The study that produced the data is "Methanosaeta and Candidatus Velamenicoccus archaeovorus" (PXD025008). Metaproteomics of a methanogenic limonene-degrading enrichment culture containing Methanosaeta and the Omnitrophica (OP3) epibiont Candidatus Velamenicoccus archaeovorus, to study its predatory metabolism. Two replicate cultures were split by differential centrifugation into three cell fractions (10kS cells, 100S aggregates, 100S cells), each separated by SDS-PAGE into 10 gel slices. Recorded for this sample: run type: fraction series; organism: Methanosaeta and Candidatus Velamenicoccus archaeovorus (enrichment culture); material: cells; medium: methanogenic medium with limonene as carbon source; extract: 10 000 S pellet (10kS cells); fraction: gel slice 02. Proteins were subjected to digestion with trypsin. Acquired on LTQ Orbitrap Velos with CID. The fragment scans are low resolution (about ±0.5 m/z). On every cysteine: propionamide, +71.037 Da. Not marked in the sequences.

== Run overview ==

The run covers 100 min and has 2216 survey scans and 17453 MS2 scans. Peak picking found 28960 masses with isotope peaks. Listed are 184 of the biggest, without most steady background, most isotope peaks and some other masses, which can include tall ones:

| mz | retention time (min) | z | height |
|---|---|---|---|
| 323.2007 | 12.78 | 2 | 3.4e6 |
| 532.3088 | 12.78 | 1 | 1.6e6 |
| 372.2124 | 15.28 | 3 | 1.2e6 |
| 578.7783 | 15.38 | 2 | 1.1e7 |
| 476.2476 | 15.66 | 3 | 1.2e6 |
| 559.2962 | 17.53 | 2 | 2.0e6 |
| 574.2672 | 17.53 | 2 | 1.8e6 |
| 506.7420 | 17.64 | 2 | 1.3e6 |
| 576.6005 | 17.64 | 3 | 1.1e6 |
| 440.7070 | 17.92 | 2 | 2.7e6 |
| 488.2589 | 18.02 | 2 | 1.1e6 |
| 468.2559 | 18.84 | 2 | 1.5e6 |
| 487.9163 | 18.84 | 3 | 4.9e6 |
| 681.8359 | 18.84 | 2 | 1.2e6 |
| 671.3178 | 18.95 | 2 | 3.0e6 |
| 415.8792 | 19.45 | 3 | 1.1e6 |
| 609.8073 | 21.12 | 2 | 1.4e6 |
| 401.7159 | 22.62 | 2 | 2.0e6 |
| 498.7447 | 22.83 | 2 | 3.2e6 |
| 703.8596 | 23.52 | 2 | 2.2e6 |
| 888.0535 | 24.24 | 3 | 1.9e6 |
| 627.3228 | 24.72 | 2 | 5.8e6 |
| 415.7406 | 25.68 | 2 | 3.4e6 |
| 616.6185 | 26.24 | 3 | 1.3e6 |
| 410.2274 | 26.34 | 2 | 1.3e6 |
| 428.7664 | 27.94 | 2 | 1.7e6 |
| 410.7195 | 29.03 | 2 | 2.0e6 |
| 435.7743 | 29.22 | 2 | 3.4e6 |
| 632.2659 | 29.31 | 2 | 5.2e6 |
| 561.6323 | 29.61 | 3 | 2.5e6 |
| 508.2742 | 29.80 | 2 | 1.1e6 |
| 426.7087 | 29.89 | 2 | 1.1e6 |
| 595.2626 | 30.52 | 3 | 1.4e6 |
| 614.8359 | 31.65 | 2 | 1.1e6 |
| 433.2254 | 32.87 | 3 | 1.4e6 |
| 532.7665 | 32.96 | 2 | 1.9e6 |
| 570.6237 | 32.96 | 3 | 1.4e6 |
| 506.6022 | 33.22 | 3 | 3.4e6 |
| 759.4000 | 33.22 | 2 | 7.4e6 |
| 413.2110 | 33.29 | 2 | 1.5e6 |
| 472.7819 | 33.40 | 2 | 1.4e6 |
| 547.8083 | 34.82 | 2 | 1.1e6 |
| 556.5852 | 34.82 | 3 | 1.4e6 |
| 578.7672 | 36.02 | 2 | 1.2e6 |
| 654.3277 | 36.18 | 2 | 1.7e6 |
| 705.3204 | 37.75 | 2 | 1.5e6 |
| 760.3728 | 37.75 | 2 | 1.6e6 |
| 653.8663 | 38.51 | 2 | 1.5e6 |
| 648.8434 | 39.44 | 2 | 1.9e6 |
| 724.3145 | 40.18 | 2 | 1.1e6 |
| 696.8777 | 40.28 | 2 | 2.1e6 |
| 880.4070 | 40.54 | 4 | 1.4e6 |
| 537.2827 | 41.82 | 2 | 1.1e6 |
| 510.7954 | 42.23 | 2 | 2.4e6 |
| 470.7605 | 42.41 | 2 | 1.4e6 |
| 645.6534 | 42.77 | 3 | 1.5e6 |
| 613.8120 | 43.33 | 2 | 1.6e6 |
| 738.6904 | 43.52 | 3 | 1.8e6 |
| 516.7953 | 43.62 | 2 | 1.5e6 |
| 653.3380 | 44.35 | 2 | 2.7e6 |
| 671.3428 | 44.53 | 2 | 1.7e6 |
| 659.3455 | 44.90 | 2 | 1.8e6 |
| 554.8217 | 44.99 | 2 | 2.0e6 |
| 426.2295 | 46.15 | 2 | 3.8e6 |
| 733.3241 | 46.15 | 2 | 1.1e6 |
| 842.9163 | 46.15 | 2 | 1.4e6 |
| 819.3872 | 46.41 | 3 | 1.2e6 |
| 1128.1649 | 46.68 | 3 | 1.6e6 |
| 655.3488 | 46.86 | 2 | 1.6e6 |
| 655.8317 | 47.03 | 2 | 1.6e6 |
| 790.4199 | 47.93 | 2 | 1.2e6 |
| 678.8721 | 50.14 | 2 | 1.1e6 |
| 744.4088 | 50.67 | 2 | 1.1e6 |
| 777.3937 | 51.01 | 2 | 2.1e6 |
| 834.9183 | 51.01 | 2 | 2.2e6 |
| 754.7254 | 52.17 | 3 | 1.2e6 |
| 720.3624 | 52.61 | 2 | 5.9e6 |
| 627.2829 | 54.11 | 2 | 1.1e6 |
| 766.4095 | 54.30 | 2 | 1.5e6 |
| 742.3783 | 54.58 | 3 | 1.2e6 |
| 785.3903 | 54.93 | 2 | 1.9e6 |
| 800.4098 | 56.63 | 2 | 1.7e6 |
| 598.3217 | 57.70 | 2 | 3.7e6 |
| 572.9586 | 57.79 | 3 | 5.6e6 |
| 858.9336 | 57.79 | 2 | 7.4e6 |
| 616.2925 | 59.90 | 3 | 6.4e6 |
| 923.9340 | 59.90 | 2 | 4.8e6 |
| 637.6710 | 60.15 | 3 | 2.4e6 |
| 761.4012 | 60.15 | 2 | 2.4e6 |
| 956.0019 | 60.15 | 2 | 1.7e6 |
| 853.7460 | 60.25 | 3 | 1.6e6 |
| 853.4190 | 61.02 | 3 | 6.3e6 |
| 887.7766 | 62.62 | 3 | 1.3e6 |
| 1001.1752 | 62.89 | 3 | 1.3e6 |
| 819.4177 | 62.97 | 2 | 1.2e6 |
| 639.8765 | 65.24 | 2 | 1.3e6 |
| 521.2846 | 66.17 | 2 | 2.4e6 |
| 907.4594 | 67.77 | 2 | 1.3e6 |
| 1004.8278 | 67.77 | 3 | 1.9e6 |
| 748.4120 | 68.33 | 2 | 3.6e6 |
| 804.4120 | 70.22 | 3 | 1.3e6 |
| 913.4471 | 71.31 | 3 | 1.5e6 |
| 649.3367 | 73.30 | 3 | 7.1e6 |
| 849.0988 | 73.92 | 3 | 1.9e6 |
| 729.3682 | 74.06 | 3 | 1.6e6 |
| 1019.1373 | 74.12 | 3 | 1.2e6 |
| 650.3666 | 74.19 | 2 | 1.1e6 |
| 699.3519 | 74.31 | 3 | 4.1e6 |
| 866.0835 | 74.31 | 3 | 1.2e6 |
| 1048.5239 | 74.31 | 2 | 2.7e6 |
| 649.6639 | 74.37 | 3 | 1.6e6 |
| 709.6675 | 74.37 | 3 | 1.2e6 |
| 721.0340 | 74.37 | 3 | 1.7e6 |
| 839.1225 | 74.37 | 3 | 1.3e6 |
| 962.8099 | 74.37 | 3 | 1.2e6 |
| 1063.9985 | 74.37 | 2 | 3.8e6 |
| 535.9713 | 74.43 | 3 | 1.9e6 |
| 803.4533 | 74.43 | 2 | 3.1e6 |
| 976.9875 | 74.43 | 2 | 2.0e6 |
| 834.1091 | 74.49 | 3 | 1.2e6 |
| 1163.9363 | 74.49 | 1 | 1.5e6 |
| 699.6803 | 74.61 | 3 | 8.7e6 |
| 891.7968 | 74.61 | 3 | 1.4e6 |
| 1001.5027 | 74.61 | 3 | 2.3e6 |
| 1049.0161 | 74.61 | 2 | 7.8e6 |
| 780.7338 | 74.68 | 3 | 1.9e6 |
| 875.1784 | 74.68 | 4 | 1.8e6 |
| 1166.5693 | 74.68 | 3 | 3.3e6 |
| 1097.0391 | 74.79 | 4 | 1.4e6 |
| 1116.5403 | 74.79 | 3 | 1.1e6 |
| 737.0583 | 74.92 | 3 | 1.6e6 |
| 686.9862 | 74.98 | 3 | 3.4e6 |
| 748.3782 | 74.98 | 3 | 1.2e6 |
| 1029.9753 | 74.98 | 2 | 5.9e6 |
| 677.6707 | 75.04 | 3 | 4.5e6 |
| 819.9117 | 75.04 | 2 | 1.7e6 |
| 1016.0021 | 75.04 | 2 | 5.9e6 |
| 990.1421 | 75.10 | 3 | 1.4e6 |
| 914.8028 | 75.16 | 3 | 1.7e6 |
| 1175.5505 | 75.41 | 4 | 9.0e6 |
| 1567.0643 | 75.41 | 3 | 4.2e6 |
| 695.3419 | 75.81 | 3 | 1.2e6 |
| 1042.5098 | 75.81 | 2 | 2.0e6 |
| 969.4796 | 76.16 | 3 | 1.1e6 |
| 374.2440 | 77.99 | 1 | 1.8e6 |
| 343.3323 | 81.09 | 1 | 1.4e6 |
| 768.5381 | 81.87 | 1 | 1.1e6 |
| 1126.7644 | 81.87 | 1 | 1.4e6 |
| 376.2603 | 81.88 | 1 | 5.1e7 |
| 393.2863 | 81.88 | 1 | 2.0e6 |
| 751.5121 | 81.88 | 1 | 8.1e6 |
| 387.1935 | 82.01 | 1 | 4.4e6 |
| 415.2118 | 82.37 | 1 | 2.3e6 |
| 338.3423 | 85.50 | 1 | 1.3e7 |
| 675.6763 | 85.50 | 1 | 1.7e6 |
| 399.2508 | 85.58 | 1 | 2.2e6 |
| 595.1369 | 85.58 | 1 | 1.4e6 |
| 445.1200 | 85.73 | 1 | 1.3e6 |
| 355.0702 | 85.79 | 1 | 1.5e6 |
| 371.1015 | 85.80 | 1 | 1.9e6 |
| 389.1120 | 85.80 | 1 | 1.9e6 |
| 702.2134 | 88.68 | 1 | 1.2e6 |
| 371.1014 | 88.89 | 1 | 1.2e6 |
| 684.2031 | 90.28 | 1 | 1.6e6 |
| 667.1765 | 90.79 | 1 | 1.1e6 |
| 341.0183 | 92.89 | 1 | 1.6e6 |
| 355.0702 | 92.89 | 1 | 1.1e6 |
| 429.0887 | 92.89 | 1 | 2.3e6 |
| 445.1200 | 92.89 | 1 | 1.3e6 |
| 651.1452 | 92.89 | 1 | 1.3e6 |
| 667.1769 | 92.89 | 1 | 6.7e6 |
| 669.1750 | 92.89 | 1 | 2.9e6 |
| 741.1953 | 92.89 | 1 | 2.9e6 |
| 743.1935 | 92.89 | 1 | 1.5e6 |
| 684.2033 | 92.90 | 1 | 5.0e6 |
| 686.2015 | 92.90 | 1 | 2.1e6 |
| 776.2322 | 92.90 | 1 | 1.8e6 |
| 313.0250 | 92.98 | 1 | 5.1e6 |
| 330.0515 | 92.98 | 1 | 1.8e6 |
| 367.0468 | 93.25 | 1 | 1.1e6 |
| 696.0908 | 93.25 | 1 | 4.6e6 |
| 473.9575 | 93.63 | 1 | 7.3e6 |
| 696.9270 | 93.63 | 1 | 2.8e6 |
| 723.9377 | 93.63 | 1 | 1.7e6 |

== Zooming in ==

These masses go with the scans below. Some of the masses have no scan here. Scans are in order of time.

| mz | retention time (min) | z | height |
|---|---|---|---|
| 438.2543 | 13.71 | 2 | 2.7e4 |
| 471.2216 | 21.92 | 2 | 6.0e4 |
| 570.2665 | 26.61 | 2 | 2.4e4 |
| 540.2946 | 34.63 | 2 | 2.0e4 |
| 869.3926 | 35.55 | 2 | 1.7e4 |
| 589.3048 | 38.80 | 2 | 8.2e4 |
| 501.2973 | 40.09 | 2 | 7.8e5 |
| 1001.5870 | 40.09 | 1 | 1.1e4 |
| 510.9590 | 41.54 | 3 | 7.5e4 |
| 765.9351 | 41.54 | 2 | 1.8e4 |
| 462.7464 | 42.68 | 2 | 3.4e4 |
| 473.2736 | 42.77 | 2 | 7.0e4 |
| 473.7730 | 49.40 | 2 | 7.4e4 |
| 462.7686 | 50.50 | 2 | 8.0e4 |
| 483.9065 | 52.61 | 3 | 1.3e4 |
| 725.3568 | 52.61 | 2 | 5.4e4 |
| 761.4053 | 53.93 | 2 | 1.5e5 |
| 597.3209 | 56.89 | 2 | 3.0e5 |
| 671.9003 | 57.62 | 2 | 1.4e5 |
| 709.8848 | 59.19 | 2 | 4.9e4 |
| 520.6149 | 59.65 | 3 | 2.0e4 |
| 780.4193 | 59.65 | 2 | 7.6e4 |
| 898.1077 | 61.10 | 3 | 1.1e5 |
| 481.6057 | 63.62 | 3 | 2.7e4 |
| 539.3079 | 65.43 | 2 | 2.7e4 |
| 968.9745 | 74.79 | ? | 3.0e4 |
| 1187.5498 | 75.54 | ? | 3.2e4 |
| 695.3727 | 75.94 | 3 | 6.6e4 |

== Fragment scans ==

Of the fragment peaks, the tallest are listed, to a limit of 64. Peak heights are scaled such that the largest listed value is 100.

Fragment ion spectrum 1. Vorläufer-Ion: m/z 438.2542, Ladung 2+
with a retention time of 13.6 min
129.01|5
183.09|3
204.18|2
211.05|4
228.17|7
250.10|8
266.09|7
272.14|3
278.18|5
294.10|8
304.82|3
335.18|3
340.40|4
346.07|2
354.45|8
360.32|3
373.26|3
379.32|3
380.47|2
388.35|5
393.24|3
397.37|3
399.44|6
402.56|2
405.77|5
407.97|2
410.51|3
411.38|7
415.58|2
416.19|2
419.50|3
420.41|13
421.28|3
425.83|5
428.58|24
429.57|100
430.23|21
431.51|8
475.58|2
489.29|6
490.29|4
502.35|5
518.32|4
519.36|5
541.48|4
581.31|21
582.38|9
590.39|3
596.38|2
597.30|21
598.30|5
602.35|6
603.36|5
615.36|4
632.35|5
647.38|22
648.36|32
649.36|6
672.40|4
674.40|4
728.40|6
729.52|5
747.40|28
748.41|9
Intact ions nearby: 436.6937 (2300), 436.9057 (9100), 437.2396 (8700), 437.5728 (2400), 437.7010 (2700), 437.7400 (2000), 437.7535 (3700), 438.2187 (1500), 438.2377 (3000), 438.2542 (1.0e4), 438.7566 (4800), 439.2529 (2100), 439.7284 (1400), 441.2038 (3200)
Interpreted peaks: 204.18 -> y2 | 211.05 -> b2-NH3 | 228.17 -> b2 | 335.18 -> y3 | 429.57 -> parent-H2O(2+) | 519.36 -> y5 | 541.48 -> b5 | 648.36 -> y6 | 649.36 -> y6 isotope | 672.40 -> b6 | 747.40 -> y7 | 748.41 -> y7 isotope
Peptide call: KVEAIMGK, probability 99%

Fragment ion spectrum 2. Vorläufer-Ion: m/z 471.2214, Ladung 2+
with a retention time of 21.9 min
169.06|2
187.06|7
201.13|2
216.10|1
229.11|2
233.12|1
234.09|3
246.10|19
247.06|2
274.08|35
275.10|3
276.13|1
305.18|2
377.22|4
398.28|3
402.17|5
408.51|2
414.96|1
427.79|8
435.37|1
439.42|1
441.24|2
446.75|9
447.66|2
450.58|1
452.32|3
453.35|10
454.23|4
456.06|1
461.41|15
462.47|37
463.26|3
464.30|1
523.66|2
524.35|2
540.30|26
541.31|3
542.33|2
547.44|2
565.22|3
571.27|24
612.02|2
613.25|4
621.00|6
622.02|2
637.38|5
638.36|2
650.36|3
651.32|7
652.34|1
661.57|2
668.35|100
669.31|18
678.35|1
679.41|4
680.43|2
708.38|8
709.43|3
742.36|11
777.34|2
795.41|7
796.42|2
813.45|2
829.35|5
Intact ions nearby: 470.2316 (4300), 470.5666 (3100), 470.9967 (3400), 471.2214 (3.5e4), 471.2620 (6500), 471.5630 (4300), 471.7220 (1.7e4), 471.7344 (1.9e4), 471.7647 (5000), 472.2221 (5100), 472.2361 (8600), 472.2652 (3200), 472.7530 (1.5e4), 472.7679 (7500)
Interpreted peaks: 246.10 -> a2 | 274.08 -> b2 | 377.22 -> y3 | 402.17 -> b3 | 427.79 -> y6(2+) | 462.47 -> parent-H2O(2+) | 540.30 -> y4 | 541.31 -> y4 isotope | 565.22 -> b4 | 650.36 -> y5-H2O | 651.32 -> y5-NH3 | 652.34 -> y5-NH3 isotope | 668.35 -> y5 | 669.31 -> y5 isotope | 777.34 -> b6-H2O | 795.41 -> b6 | 796.42 -> b6 isotope
Peptide call: SWQYTEK, probability 99%

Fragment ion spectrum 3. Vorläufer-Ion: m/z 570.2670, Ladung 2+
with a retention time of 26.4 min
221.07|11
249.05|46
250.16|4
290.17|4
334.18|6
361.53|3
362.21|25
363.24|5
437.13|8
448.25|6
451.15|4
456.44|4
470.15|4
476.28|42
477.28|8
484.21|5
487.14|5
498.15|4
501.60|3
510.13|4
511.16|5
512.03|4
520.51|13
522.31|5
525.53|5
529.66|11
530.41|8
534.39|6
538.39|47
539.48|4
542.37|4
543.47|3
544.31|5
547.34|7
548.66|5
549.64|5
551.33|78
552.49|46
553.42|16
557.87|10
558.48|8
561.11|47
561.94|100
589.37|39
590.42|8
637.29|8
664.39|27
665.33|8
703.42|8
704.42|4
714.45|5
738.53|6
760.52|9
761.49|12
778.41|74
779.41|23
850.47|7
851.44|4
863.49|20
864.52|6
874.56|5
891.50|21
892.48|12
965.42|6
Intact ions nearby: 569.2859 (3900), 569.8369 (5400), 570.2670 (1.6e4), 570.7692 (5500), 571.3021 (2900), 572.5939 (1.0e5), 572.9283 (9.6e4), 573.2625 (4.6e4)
Interpreted peaks: 221.07 -> a2 | 249.05 -> b2 | 290.17 -> y2 | 334.18 -> a3 | 362.21 -> b3 | 363.24 -> b3 isotope | 437.13 -> y3 | 448.25 -> a4 | 476.28 -> b4 | 477.28 -> b4 isotope | 551.33 -> y4 | 561.11 -> parent-H2O(2+) | 589.37 -> b5 | 590.42 -> b5 isotope | 664.39 -> y5 | 665.33 -> y5 isotope | 703.42 -> b6 | 704.42 -> b6 isotope | 778.41 -> y6 | 779.41 -> y6 isotope | 850.47 -> b7 | 851.44 -> b7 isotope | 891.50 -> y7 | 892.48 -> y7 isotope | 965.42 -> b8
Peptide call: [Gln->pyro-Glu]-QHINLNM[Oxidation]DR, probability 99%

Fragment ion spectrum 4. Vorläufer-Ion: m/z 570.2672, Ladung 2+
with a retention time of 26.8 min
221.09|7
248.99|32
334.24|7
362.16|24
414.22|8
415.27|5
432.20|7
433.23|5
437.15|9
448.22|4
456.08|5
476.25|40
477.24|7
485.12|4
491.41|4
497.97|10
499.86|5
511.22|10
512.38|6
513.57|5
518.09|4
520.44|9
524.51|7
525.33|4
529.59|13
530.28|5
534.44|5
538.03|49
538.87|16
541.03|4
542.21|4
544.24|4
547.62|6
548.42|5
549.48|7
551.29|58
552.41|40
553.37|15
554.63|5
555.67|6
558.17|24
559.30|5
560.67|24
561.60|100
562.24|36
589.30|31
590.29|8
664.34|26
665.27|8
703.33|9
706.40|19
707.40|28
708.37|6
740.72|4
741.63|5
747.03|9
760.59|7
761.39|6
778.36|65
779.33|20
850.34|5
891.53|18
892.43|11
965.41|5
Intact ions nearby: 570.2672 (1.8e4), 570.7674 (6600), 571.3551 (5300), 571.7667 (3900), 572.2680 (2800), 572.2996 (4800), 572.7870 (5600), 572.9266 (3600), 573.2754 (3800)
The same precursor as scan 3 and at about the same time. Recurring here: that scan's b6, b7, b8, y3, y4, y5, y6 and y7.
Interpreted peaks: 221.09 -> a2 | 248.99 -> b2 | 334.24 -> a3 | 362.16 -> b3 | 437.15 -> y3 | 448.22 -> a4 | 476.25 -> b4 | 477.24 -> b4 isotope | 551.29 -> y4 | 561.60 -> parent-H2O(2+) | 562.24 -> parent-NH3(2+) | 589.30 -> b5 | 590.29 -> b5 isotope | 664.34 -> y5 | 665.27 -> y5 isotope | 703.33 -> b6 | 778.36 -> y6 | 779.33 -> y6 isotope | 850.34 -> b7 | 891.53 -> y7 | 892.43 -> y7 isotope | 965.41 -> b8
Peptide call: [Gln->pyro-Glu]-QHINLNM[Oxidation]DR, probability 99%

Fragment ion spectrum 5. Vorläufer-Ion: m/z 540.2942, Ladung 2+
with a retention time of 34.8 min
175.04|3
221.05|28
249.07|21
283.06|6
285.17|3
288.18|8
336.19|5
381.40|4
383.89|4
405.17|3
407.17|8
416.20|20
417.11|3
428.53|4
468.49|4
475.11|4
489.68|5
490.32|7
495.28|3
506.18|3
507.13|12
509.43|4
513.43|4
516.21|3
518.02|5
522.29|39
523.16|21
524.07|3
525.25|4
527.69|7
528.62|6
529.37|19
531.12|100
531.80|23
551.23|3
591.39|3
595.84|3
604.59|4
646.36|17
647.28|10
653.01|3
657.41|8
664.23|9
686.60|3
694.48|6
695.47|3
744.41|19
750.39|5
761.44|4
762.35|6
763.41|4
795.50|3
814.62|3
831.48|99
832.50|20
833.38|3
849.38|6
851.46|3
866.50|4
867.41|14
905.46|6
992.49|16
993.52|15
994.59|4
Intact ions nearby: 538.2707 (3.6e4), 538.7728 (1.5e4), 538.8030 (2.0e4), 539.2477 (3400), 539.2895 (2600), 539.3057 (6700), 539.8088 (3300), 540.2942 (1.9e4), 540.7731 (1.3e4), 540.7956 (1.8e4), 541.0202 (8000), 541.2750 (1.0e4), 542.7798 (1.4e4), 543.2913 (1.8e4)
Interpreted peaks: 175.04 -> y1 | 221.05 -> a2 | 249.07 -> b2 | 288.18 -> y2 | 336.19 -> b3 | 405.17 -> b4-H2O | 407.17 -> y7-H2O(2+) | 416.20 -> y3 | 417.11 -> y3 isotope | 529.37 -> y4 | 531.12 -> parent-H2O(2+) | 551.23 -> b5 | 646.36 -> b6-H2O | 657.41 -> y5 | 664.23 -> b6 | 744.41 -> y6 | 831.48 -> y7 | 832.50 -> y7 isotope | 905.46 -> b8
Peptide call: TFSSQIQLR, probability 99%

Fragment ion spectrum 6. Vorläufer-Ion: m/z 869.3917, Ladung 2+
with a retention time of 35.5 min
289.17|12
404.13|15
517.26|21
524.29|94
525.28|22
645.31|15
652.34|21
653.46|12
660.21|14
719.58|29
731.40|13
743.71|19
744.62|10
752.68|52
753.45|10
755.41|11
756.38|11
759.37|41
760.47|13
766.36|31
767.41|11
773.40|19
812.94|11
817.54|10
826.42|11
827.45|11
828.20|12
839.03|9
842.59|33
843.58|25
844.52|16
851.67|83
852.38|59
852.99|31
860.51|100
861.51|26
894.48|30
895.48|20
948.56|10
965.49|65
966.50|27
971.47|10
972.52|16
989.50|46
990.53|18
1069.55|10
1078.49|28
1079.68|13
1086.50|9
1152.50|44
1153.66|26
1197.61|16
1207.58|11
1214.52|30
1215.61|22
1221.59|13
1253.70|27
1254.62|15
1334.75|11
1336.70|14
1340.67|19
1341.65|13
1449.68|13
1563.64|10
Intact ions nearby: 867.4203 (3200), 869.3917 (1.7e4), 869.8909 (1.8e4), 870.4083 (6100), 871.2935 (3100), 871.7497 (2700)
Interpreted peaks: nothing assigned
Peptide call: no reliable match

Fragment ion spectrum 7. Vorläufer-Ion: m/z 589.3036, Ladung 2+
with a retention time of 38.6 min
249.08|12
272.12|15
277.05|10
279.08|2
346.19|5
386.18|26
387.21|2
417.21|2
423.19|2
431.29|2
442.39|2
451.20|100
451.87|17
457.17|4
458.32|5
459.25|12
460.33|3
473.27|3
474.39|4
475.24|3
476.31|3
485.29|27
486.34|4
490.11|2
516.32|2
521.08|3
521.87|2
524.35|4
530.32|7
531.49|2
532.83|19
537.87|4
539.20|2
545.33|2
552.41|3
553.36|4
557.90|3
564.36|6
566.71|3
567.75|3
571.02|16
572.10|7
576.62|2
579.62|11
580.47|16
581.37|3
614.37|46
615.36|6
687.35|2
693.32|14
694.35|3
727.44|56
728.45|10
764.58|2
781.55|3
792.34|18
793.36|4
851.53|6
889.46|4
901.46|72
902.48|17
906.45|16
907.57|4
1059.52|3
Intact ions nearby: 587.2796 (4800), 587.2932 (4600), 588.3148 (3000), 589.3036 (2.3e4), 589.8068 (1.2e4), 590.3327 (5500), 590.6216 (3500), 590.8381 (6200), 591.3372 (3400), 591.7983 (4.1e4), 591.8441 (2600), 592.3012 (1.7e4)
Interpreted peaks: 249.08 -> a2 | 272.12 -> y2 | 277.05 -> b2 | 386.18 -> y3 | 387.21 -> y3 isotope | 423.19 -> a3 | 451.20 -> b3 | 485.29 -> y4 | 486.34 -> y4 isotope | 532.83 -> y8(2+) | 564.36 -> b4 | 580.47 -> parent-H2O(2+) | 614.37 -> y5 | 615.36 -> y5 isotope | 693.32 -> b5 | 694.35 -> b5 isotope | 727.44 -> y6 | 728.45 -> y6 isotope | 792.34 -> b6 | 793.36 -> b6 isotope | 889.46 -> b7-NH3 | 901.46 -> y7 | 902.48 -> y7 isotope | 906.45 -> b7 | 907.57 -> b7 isotope
Peptide call: LYCLEVNPR, probability 99%

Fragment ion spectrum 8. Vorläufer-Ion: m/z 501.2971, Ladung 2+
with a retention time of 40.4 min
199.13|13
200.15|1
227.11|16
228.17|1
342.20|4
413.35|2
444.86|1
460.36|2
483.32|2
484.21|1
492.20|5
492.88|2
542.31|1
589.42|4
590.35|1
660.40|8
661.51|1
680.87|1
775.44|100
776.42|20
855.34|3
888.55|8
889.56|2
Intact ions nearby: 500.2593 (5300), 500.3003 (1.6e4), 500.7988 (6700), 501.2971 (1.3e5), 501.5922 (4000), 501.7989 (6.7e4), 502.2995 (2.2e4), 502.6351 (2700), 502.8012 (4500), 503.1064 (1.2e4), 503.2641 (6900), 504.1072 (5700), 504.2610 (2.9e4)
Interpreted peaks: 199.13 -> a2 | 227.11 -> b2 | 342.20 -> b3 | 413.35 -> b4 | 460.36 -> y4 | 492.20 -> parent-H2O(2+) | 542.31 -> b5 | 589.42 -> y5 | 590.35 -> y5 isotope | 660.40 -> y6 | 661.51 -> y6 isotope | 775.44 -> y7 | 776.42 -> y7 isotope | 855.34 -> b8 | 888.55 -> y8 | 889.56 -> y8 isotope
Peptide call: ILDAETVIK, probability 99%

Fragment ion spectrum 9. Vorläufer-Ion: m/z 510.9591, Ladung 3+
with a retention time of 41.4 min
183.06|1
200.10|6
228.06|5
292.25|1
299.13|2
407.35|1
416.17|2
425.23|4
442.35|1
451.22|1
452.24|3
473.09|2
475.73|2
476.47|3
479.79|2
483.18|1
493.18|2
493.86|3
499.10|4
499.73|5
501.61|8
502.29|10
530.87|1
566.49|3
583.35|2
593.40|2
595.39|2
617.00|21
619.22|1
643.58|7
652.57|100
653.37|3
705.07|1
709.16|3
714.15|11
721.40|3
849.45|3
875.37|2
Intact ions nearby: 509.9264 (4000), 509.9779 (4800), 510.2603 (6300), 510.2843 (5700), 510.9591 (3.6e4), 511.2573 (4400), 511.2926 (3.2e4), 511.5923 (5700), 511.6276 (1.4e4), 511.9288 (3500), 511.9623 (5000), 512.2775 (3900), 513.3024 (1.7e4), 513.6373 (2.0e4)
Interpreted peaks: 200.10 -> a2 | 228.06 -> b2 | 617.00 -> y11(2+) | 652.57 -> y12(2+) | 709.16 -> y13(2+)
Peptide call: NLATTFGDKPVIVR, probability 99%

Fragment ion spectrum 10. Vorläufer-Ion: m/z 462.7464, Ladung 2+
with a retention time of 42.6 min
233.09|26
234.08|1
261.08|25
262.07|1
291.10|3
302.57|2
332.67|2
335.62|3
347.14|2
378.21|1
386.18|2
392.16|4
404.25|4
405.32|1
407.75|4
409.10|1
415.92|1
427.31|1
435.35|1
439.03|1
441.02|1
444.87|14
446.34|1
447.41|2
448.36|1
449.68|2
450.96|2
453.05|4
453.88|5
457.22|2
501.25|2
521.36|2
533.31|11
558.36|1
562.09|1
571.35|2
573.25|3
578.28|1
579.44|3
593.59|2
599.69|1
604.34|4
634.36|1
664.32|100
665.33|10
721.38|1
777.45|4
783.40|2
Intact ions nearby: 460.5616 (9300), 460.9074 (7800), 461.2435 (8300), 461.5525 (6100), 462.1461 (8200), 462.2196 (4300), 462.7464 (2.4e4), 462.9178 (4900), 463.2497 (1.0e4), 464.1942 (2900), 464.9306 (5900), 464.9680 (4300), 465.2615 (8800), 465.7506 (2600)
Interpreted peaks: 233.09 -> a2 | 261.08 -> b2 | 291.10 -> y3 | 392.16 -> b3 | 404.25 -> y4 | 405.32 -> y4 isotope | 453.88 -> parent-H2O(2+) | 521.36 -> b4 | 533.31 -> y5 | 664.32 -> y6 | 665.33 -> y6 isotope | 777.45 -> y7
Peptide call: FLMEISGK, probability 99%

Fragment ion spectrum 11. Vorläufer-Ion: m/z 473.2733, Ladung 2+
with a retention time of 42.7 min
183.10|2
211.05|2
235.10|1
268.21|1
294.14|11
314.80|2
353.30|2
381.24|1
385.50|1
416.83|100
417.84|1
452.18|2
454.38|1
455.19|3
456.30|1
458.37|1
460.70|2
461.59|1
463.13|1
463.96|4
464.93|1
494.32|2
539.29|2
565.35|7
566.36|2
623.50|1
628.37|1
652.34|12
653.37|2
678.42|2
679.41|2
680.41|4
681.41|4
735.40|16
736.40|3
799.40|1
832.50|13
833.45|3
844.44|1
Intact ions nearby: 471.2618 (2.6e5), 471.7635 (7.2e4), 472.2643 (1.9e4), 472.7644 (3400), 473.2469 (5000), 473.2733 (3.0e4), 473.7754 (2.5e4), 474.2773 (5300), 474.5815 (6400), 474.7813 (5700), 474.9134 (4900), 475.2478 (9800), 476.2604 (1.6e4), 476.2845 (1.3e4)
Interpreted peaks: 294.14 -> y2 | 416.83 -> y8(2+) | 565.35 -> y5 | 566.36 -> y5 isotope | 652.34 -> b7 | 653.37 -> b7 isotope | 735.40 -> y7 | 736.40 -> y7 isotope | 832.50 -> y8 | 833.45 -> y8 isotope
Peptide call: IPGLAAEFK, probability 99%

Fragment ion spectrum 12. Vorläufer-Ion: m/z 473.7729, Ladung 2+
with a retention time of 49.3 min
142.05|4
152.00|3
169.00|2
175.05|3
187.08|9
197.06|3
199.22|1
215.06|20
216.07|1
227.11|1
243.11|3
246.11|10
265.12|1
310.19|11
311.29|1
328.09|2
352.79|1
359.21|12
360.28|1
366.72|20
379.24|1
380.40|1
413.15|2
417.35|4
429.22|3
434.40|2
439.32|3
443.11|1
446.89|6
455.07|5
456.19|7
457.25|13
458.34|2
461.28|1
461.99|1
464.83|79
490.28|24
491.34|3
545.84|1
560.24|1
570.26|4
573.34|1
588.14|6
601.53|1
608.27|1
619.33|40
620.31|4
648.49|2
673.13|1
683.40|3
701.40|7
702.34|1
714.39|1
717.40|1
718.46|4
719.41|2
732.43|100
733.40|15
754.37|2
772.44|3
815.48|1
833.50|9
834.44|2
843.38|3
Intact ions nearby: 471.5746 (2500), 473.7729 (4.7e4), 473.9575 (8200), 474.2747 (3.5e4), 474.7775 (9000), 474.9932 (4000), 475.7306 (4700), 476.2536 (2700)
Interpreted peaks: 175.05 -> y1 | 187.08 -> a2 | 197.06 -> b2-H2O | 215.06 -> b2 | 246.11 -> y2 | 310.19 -> b3-H2O | 359.21 -> y3 | 360.28 -> y3 isotope | 366.72 -> y6(2+) | 417.35 -> y7(2+) | 439.32 -> b4-H2O | 457.25 -> b4 | 458.34 -> b4 isotope | 464.83 -> parent-H2O(2+) | 490.28 -> y4 | 491.34 -> y4 isotope | 570.26 -> b5-H2O | 619.33 -> y5 | 620.31 -> y5 isotope | 683.40 -> b6-H2O | 701.40 -> b6 | 702.34 -> b6 isotope | 732.43 -> y6 | 733.40 -> y6 isotope | 772.44 -> b7 | 833.50 -> y7 | 834.44 -> y7 isotope
Peptide call: LTLEMLAR, probability 99%

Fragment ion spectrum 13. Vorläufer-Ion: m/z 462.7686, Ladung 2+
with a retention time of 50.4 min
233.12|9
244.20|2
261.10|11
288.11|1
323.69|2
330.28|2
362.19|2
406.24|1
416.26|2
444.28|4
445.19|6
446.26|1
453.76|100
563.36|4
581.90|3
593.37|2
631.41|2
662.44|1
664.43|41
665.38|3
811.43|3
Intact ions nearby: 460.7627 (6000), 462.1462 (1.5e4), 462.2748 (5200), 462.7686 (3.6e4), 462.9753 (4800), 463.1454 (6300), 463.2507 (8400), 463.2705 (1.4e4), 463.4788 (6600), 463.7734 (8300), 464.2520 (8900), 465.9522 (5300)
Interpreted peaks: 233.12 -> a2 | 261.10 -> b2 | 323.69 -> y5-H2O(2+) | 362.19 -> b3 | 416.26 -> y3 | 453.76 -> parent-H2O(2+) | 563.36 -> y4 | 664.43 -> y5 | 665.38 -> y5 isotope | 811.43 -> y6
Peptide call: IFTFQIR, probability 99%

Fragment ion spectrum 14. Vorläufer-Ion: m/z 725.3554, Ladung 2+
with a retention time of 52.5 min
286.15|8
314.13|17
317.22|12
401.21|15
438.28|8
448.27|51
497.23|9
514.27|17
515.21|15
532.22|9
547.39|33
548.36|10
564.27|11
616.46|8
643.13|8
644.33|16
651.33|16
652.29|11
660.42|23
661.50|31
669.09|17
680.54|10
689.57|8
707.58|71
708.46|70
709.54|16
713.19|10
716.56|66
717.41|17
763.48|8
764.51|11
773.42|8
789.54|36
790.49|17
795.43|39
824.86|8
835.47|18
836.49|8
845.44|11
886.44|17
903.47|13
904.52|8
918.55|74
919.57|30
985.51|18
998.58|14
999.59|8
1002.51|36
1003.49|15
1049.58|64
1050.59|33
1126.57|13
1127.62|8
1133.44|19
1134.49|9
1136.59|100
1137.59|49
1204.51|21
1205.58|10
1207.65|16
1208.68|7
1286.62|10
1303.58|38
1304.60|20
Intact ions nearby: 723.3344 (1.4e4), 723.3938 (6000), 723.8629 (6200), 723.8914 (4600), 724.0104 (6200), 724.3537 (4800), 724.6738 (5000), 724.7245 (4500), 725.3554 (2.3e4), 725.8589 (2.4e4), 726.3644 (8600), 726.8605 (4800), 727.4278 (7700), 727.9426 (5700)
Interpreted peaks: 286.15 -> a4 | 314.13 -> b4 | 317.22 -> y3 | 401.21 -> b5 | 448.27 -> y4 | 514.27 -> b6-H2O | 532.22 -> b6 | 547.39 -> y5 | 548.36 -> y5 isotope | 643.13 -> b7-H2O | 644.33 -> b7-NH3 | 660.42 -> y6 | 661.50 -> y12(2+) | 716.56 -> parent-H2O(2+) | 773.42 -> b8-NH3 | 789.54 -> y7 | 790.49 -> y7 isotope | 886.44 -> b9-NH3 | 903.47 -> b9 | 904.52 -> b9 isotope | 918.55 -> y8 | 919.57 -> y8 isotope | 985.51 -> b10-NH3 | 1002.51 -> b10 | 1003.49 -> b10 isotope | 1049.58 -> y9 | 1050.59 -> y9 isotope | 1133.44 -> b11 | 1134.49 -> b11 isotope | 1136.59 -> y10 | 1137.59 -> y10 isotope | 1204.51 -> b12 | 1205.58 -> b12 isotope | 1207.65 -> y11 | 1208.68 -> y11 isotope | 1286.62 -> b13-NH3 | 1303.58 -> b13
Peptide call: AGNASMEEIVMAVK, probability 99%

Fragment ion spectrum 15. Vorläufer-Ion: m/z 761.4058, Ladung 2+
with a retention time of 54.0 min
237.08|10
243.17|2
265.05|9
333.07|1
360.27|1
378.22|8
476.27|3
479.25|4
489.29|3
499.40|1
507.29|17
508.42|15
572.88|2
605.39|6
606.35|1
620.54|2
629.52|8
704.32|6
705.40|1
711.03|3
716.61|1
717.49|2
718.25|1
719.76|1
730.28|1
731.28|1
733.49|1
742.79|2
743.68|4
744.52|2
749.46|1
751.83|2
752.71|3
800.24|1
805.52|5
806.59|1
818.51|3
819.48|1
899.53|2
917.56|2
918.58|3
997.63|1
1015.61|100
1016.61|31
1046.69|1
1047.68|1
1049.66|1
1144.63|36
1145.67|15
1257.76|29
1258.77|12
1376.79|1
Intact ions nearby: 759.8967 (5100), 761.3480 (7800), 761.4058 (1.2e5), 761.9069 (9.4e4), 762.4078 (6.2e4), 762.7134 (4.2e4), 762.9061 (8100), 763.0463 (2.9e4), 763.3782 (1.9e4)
Interpreted peaks: 237.08 -> a2 | 265.05 -> b2 | 378.22 -> b3 | 476.27 -> y4 | 479.25 -> a4 | 489.29 -> b4-H2O | 507.29 -> b4 | 605.39 -> y5 | 606.35 -> y5 isotope | 620.54 -> y11-H2O(2+) | 629.52 -> y11(2+) | 704.32 -> y6 | 705.40 -> y6 isotope | 711.03 -> y12(2+) | 805.52 -> y7 | 806.59 -> y7 isotope | 818.51 -> b7 | 819.48 -> b7 isotope | 899.53 -> b8-H2O | 917.56 -> b8 | 918.58 -> y8 | 1015.61 -> y9 | 1016.61 -> y9 isotope | 1144.63 -> y10 | 1145.67 -> y10 isotope | 1257.76 -> y11 | 1258.77 -> y11 isotope
Peptide call: TYIEPLTVESLEK, probability 99%

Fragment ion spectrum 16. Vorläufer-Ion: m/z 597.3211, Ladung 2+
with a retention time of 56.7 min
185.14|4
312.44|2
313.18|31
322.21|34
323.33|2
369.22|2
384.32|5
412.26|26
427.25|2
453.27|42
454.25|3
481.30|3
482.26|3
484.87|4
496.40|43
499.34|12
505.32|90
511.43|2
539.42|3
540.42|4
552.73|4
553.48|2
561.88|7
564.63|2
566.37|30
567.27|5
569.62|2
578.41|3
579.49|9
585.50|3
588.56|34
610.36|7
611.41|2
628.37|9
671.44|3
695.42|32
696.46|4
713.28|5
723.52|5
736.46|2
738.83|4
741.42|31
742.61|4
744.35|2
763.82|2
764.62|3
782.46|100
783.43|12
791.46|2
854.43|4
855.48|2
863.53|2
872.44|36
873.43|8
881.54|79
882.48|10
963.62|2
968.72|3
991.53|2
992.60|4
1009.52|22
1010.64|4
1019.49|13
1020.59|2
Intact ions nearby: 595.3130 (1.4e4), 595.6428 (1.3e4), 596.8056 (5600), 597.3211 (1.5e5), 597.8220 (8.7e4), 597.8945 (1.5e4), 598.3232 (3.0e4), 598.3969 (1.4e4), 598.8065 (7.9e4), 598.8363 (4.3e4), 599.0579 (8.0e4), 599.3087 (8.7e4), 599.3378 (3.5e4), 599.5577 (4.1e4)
Interpreted peaks: 185.14 -> b2 | 313.18 -> b3 | 322.21 -> y2 | 384.32 -> a4 | 412.26 -> b4 | 453.27 -> y3 | 454.25 -> y3 isotope | 481.30 -> b5-H2O | 482.26 -> b5-NH3 | 499.34 -> b5 | 505.32 -> y8(2+) | 561.88 -> y9(2+) | 566.37 -> y4 | 567.27 -> y4 isotope | 588.56 -> parent-H2O(2+) | 610.36 -> b6-H2O | 628.37 -> b6 | 695.42 -> y5 | 696.46 -> y5 isotope | 723.52 -> b7-H2O | 741.42 -> b7 | 742.61 -> b7 isotope | 782.46 -> y6 | 783.43 -> y6 isotope | 854.43 -> b8-H2O | 863.53 -> y7-H2O | 872.44 -> b8 | 873.43 -> b8 isotope | 881.54 -> y7 | 882.48 -> y7 isotope | 992.60 -> y8-NH3 | 1009.52 -> y8 | 1010.64 -> y8 isotope | 1019.49 -> b9 | 1020.59 -> b9 isotope
Peptide call: ALQVSELMFR, probability 99%

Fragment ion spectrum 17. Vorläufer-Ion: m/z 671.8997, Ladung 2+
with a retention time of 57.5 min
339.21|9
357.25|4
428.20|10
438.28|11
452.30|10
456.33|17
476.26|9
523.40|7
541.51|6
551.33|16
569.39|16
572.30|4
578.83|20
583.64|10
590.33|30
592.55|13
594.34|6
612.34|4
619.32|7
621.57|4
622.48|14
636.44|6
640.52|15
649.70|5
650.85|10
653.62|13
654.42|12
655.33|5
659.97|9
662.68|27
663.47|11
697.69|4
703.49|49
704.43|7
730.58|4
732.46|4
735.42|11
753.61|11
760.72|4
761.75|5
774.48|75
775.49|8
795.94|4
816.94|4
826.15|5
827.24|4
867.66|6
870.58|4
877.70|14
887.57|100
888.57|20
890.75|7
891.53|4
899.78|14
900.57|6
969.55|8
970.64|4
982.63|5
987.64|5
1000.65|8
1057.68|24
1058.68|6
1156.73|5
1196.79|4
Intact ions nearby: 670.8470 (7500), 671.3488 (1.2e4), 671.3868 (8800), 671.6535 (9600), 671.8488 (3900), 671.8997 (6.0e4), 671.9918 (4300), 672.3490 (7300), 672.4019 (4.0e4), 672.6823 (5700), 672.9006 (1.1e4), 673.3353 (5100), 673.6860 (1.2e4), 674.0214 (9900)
Interpreted peaks: 438.28 -> b5-H2O | 456.33 -> b5 | 476.26 -> y4 | 541.51 -> a6 | 551.33 -> b6-H2O | 569.39 -> b6 | 572.30 -> y5-H2O | 578.83 -> y11(2+) | 590.33 -> y5 | 622.48 -> b7-H2O or y12(2+) | 640.52 -> b7 | 703.49 -> y6 | 704.43 -> y6 isotope | 753.61 -> b8 | 774.48 -> y7 | 775.49 -> y7 isotope | 867.66 -> b9 | 870.58 -> y8-NH3 | 887.57 -> y8 | 888.57 -> y8 isotope | 1000.65 -> y9 | 1057.68 -> y10 | 1058.68 -> y10 isotope | 1156.73 -> y11 | 1196.79 -> b12
Peptide call: VSVGIIALNDTLK, probability 99%

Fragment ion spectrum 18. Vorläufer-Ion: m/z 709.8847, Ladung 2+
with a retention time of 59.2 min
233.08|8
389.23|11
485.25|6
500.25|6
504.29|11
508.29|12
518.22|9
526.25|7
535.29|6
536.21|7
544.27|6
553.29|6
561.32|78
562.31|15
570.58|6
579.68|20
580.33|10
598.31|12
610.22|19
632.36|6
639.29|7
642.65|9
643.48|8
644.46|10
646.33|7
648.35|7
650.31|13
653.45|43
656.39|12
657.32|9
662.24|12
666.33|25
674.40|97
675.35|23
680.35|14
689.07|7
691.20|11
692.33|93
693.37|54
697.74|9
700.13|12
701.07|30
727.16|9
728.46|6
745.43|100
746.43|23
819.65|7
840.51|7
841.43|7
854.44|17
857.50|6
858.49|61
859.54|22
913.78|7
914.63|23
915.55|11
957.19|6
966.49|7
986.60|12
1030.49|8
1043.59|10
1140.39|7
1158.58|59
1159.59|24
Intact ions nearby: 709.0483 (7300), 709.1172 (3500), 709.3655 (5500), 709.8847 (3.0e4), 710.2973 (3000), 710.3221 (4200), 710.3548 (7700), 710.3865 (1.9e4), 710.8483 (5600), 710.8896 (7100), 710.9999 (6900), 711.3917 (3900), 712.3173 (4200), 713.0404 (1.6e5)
Interpreted peaks: 233.08 -> a2 | 389.23 -> y3 | 504.29 -> y4 | 561.32 -> y5 or b5 | 644.46 -> y12-H2O(2+) | 646.33 -> a6 | 653.45 -> y12(2+) | 656.39 -> b6-H2O or y6-H2O | 674.40 -> y6 | 675.35 -> y6 isotope | 701.07 -> parent-H2O(2+) | 745.43 -> y7 | 746.43 -> y7 isotope | 858.49 -> y8 | 859.54 -> y8 isotope | 915.55 -> b9 | 986.60 -> y9 | 1030.49 -> b10 | 1043.59 -> y10 | 1158.58 -> y11 | 1159.59 -> y11 isotope
Peptide call: LFN[Deamidated]GQLALGDTIR, probability 95%

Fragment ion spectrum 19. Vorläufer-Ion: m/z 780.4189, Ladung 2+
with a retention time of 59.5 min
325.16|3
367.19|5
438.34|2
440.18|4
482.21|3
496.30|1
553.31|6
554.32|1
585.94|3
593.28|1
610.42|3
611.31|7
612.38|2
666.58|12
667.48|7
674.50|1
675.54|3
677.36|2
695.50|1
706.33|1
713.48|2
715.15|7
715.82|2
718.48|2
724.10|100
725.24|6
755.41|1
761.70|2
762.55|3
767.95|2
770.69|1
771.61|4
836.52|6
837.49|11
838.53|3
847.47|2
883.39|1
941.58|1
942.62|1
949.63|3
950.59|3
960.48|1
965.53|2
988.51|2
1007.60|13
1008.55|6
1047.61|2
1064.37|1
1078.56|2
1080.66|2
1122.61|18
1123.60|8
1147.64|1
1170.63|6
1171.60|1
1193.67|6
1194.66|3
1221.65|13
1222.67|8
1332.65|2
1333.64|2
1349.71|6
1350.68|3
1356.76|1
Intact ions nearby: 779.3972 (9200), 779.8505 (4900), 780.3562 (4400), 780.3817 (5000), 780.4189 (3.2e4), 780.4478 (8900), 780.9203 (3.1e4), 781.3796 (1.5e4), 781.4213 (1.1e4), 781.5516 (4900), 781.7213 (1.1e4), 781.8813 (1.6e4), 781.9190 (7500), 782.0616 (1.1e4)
Interpreted peaks: 367.19 -> y3 | 438.34 -> b4 | 482.21 -> y4 | 553.31 -> b5 | 554.32 -> b5 isotope | 610.42 -> b6 | 611.31 -> y5 | 612.38 -> y5 isotope | 666.58 -> y12-H2O(2+) | 675.54 -> y12(2+) | 724.10 -> y13(2+) | 771.61 -> parent-H2O(2+) | 836.52 -> b8 | 837.49 -> y7 | 838.53 -> y7 isotope | 949.63 -> b9 | 950.59 -> y8 | 1007.60 -> y9 | 1008.55 -> y9 isotope | 1078.56 -> b10 | 1122.61 -> y10 | 1123.60 -> y10 isotope | 1193.67 -> b11 | 1194.66 -> b11 isotope | 1221.65 -> y11 | 1222.67 -> y11 isotope | 1332.65 -> y12-NH3 | 1333.64 -> y12-NH3 isotope | 1349.71 -> y12 | 1350.68 -> y12 isotope | 1356.76 -> b12
Peptide call: IPQVDGLIIEDYGK, probability 99%

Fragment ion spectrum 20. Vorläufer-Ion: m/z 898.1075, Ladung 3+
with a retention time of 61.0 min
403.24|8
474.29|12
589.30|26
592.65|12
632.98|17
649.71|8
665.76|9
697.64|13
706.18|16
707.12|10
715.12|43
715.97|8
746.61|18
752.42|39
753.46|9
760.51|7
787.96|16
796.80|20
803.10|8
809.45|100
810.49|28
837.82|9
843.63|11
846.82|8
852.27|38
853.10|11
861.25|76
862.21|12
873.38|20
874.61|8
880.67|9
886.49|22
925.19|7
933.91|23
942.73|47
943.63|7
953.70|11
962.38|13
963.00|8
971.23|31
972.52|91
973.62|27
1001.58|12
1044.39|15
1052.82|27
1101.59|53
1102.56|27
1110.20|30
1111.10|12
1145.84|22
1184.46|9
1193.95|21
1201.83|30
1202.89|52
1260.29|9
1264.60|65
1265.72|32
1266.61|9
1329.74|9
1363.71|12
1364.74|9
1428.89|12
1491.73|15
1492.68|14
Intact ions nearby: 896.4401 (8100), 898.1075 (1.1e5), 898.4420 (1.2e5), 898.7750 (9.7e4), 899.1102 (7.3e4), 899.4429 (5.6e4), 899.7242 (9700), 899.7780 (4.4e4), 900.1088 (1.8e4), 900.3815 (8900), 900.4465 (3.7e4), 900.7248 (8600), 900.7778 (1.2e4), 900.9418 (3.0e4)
Interpreted peaks: nothing assigned
Peptide call: none found

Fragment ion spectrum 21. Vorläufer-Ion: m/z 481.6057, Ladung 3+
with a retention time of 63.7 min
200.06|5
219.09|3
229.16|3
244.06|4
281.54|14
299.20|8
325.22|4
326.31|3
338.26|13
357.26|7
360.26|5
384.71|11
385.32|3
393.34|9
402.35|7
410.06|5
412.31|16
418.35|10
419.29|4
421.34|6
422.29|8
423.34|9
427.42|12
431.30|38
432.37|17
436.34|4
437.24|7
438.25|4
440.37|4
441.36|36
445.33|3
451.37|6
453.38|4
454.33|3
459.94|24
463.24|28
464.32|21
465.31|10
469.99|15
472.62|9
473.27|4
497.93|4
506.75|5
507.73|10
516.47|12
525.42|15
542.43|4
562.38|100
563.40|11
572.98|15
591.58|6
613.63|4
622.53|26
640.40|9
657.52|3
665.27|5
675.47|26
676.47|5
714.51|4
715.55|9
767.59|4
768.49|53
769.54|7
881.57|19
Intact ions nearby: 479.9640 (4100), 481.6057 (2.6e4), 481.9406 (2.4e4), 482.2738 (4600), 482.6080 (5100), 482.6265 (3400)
Interpreted peaks: nothing assigned
Peptide call: no confident match

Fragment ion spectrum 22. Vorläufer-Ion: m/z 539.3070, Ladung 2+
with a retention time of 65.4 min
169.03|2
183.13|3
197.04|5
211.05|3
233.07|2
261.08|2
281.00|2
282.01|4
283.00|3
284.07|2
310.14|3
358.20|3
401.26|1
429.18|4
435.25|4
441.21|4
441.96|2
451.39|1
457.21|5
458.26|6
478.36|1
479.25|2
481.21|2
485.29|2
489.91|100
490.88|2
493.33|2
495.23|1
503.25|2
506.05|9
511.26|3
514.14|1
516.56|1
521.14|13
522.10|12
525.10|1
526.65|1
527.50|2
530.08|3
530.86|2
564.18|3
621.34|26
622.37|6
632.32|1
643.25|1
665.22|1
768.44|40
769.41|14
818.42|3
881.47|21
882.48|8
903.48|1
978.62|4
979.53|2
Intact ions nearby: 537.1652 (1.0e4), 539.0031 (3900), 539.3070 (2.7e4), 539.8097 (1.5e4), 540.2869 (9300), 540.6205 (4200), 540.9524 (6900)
Interpreted peaks: 169.03 -> a2 | 197.04 -> b2 | 310.14 -> b3 | 429.18 -> a4 | 435.25 -> y3 | 441.21 -> y7(2+) | 457.21 -> b4 | 489.91 -> y8(2+) | 564.18 -> y4 | 621.34 -> y5 | 622.37 -> y5 isotope | 768.44 -> y6 | 769.41 -> y6 isotope | 881.47 -> y7 | 882.48 -> y7 isotope | 903.48 -> b8 | 978.62 -> y8 | 979.53 -> y8 isotope
Peptide call: VPIFGEFLR, probability 99%

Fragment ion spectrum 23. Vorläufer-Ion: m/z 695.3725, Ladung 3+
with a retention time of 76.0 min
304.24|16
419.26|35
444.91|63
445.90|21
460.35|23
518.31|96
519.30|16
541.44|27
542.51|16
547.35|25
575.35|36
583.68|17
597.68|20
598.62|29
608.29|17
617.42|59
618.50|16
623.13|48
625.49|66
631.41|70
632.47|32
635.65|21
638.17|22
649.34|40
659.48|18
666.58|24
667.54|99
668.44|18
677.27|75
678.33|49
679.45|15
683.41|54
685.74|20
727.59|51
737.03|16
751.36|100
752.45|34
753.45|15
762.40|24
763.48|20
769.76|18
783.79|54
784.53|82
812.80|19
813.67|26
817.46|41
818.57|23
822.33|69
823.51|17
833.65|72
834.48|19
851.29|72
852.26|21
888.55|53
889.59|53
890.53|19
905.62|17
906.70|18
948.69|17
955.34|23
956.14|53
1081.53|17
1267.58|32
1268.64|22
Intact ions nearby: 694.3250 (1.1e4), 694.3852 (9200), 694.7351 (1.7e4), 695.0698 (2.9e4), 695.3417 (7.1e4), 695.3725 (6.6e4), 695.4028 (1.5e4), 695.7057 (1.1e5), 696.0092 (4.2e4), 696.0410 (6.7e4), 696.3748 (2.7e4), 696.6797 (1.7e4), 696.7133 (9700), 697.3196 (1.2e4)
Interpreted peaks: 460.35 -> y4 | 547.35 -> y5 or y11(2+) | 575.35 -> b12(2+) | 623.13 -> b13-H2O(2+) | 649.34 -> b6 | 667.54 -> b14(2+) | 751.36 -> y7 | 752.45 -> y7 isotope | 762.40 -> b7 | 769.76 -> b16(2+) | 812.80 -> b17(2+) | 822.33 -> y8 | 823.51 -> y8 isotope | 948.69 -> y19(2+) | 955.34 -> b20(2+)
Peptide call: TSYLAILSAAASLAGFSDAVR, probability 90%

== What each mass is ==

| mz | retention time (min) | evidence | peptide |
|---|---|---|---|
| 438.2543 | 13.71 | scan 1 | KVEAIMGK |
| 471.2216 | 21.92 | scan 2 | SWQYTEK |
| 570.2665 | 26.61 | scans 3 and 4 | [Gln->pyro-Glu]-QHINLNM[Oxidation]DR |
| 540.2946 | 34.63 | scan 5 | TFSSQIQLR |
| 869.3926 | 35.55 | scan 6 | unknown |
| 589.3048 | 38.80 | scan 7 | LYCLEVNPR |
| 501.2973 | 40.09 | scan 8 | ILDAETVIK |
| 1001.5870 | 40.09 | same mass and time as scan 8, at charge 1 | ILDAETVIK |
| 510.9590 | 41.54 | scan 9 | NLATTFGDKPVIVR |
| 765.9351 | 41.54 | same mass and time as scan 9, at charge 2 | NLATTFGDKPVIVR |
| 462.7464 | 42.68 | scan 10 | FLMEISGK |
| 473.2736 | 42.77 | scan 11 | IPGLAAEFK |
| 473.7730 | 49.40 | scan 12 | LTLEMLAR |
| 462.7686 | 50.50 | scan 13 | IFTFQIR |
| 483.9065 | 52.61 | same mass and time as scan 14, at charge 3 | AGNASMEEIVMAVK |
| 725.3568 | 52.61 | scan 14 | AGNASMEEIVMAVK |
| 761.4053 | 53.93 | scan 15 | TYIEPLTVESLEK |
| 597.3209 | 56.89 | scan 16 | ALQVSELMFR |
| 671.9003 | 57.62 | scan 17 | VSVGIIALNDTLK |
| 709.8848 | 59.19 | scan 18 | LFN[Deamidated]GQLALGDTIR |
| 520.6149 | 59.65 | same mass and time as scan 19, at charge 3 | IPQVDGLIIEDYGK |
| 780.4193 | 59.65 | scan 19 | IPQVDGLIIEDYGK |
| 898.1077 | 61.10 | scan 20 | unknown |
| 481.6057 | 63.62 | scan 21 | unknown |
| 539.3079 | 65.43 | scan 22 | VPIFGEFLR |
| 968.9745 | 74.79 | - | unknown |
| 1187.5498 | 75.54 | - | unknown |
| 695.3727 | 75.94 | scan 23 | TSYLAILSAAASLAGFSDAVR |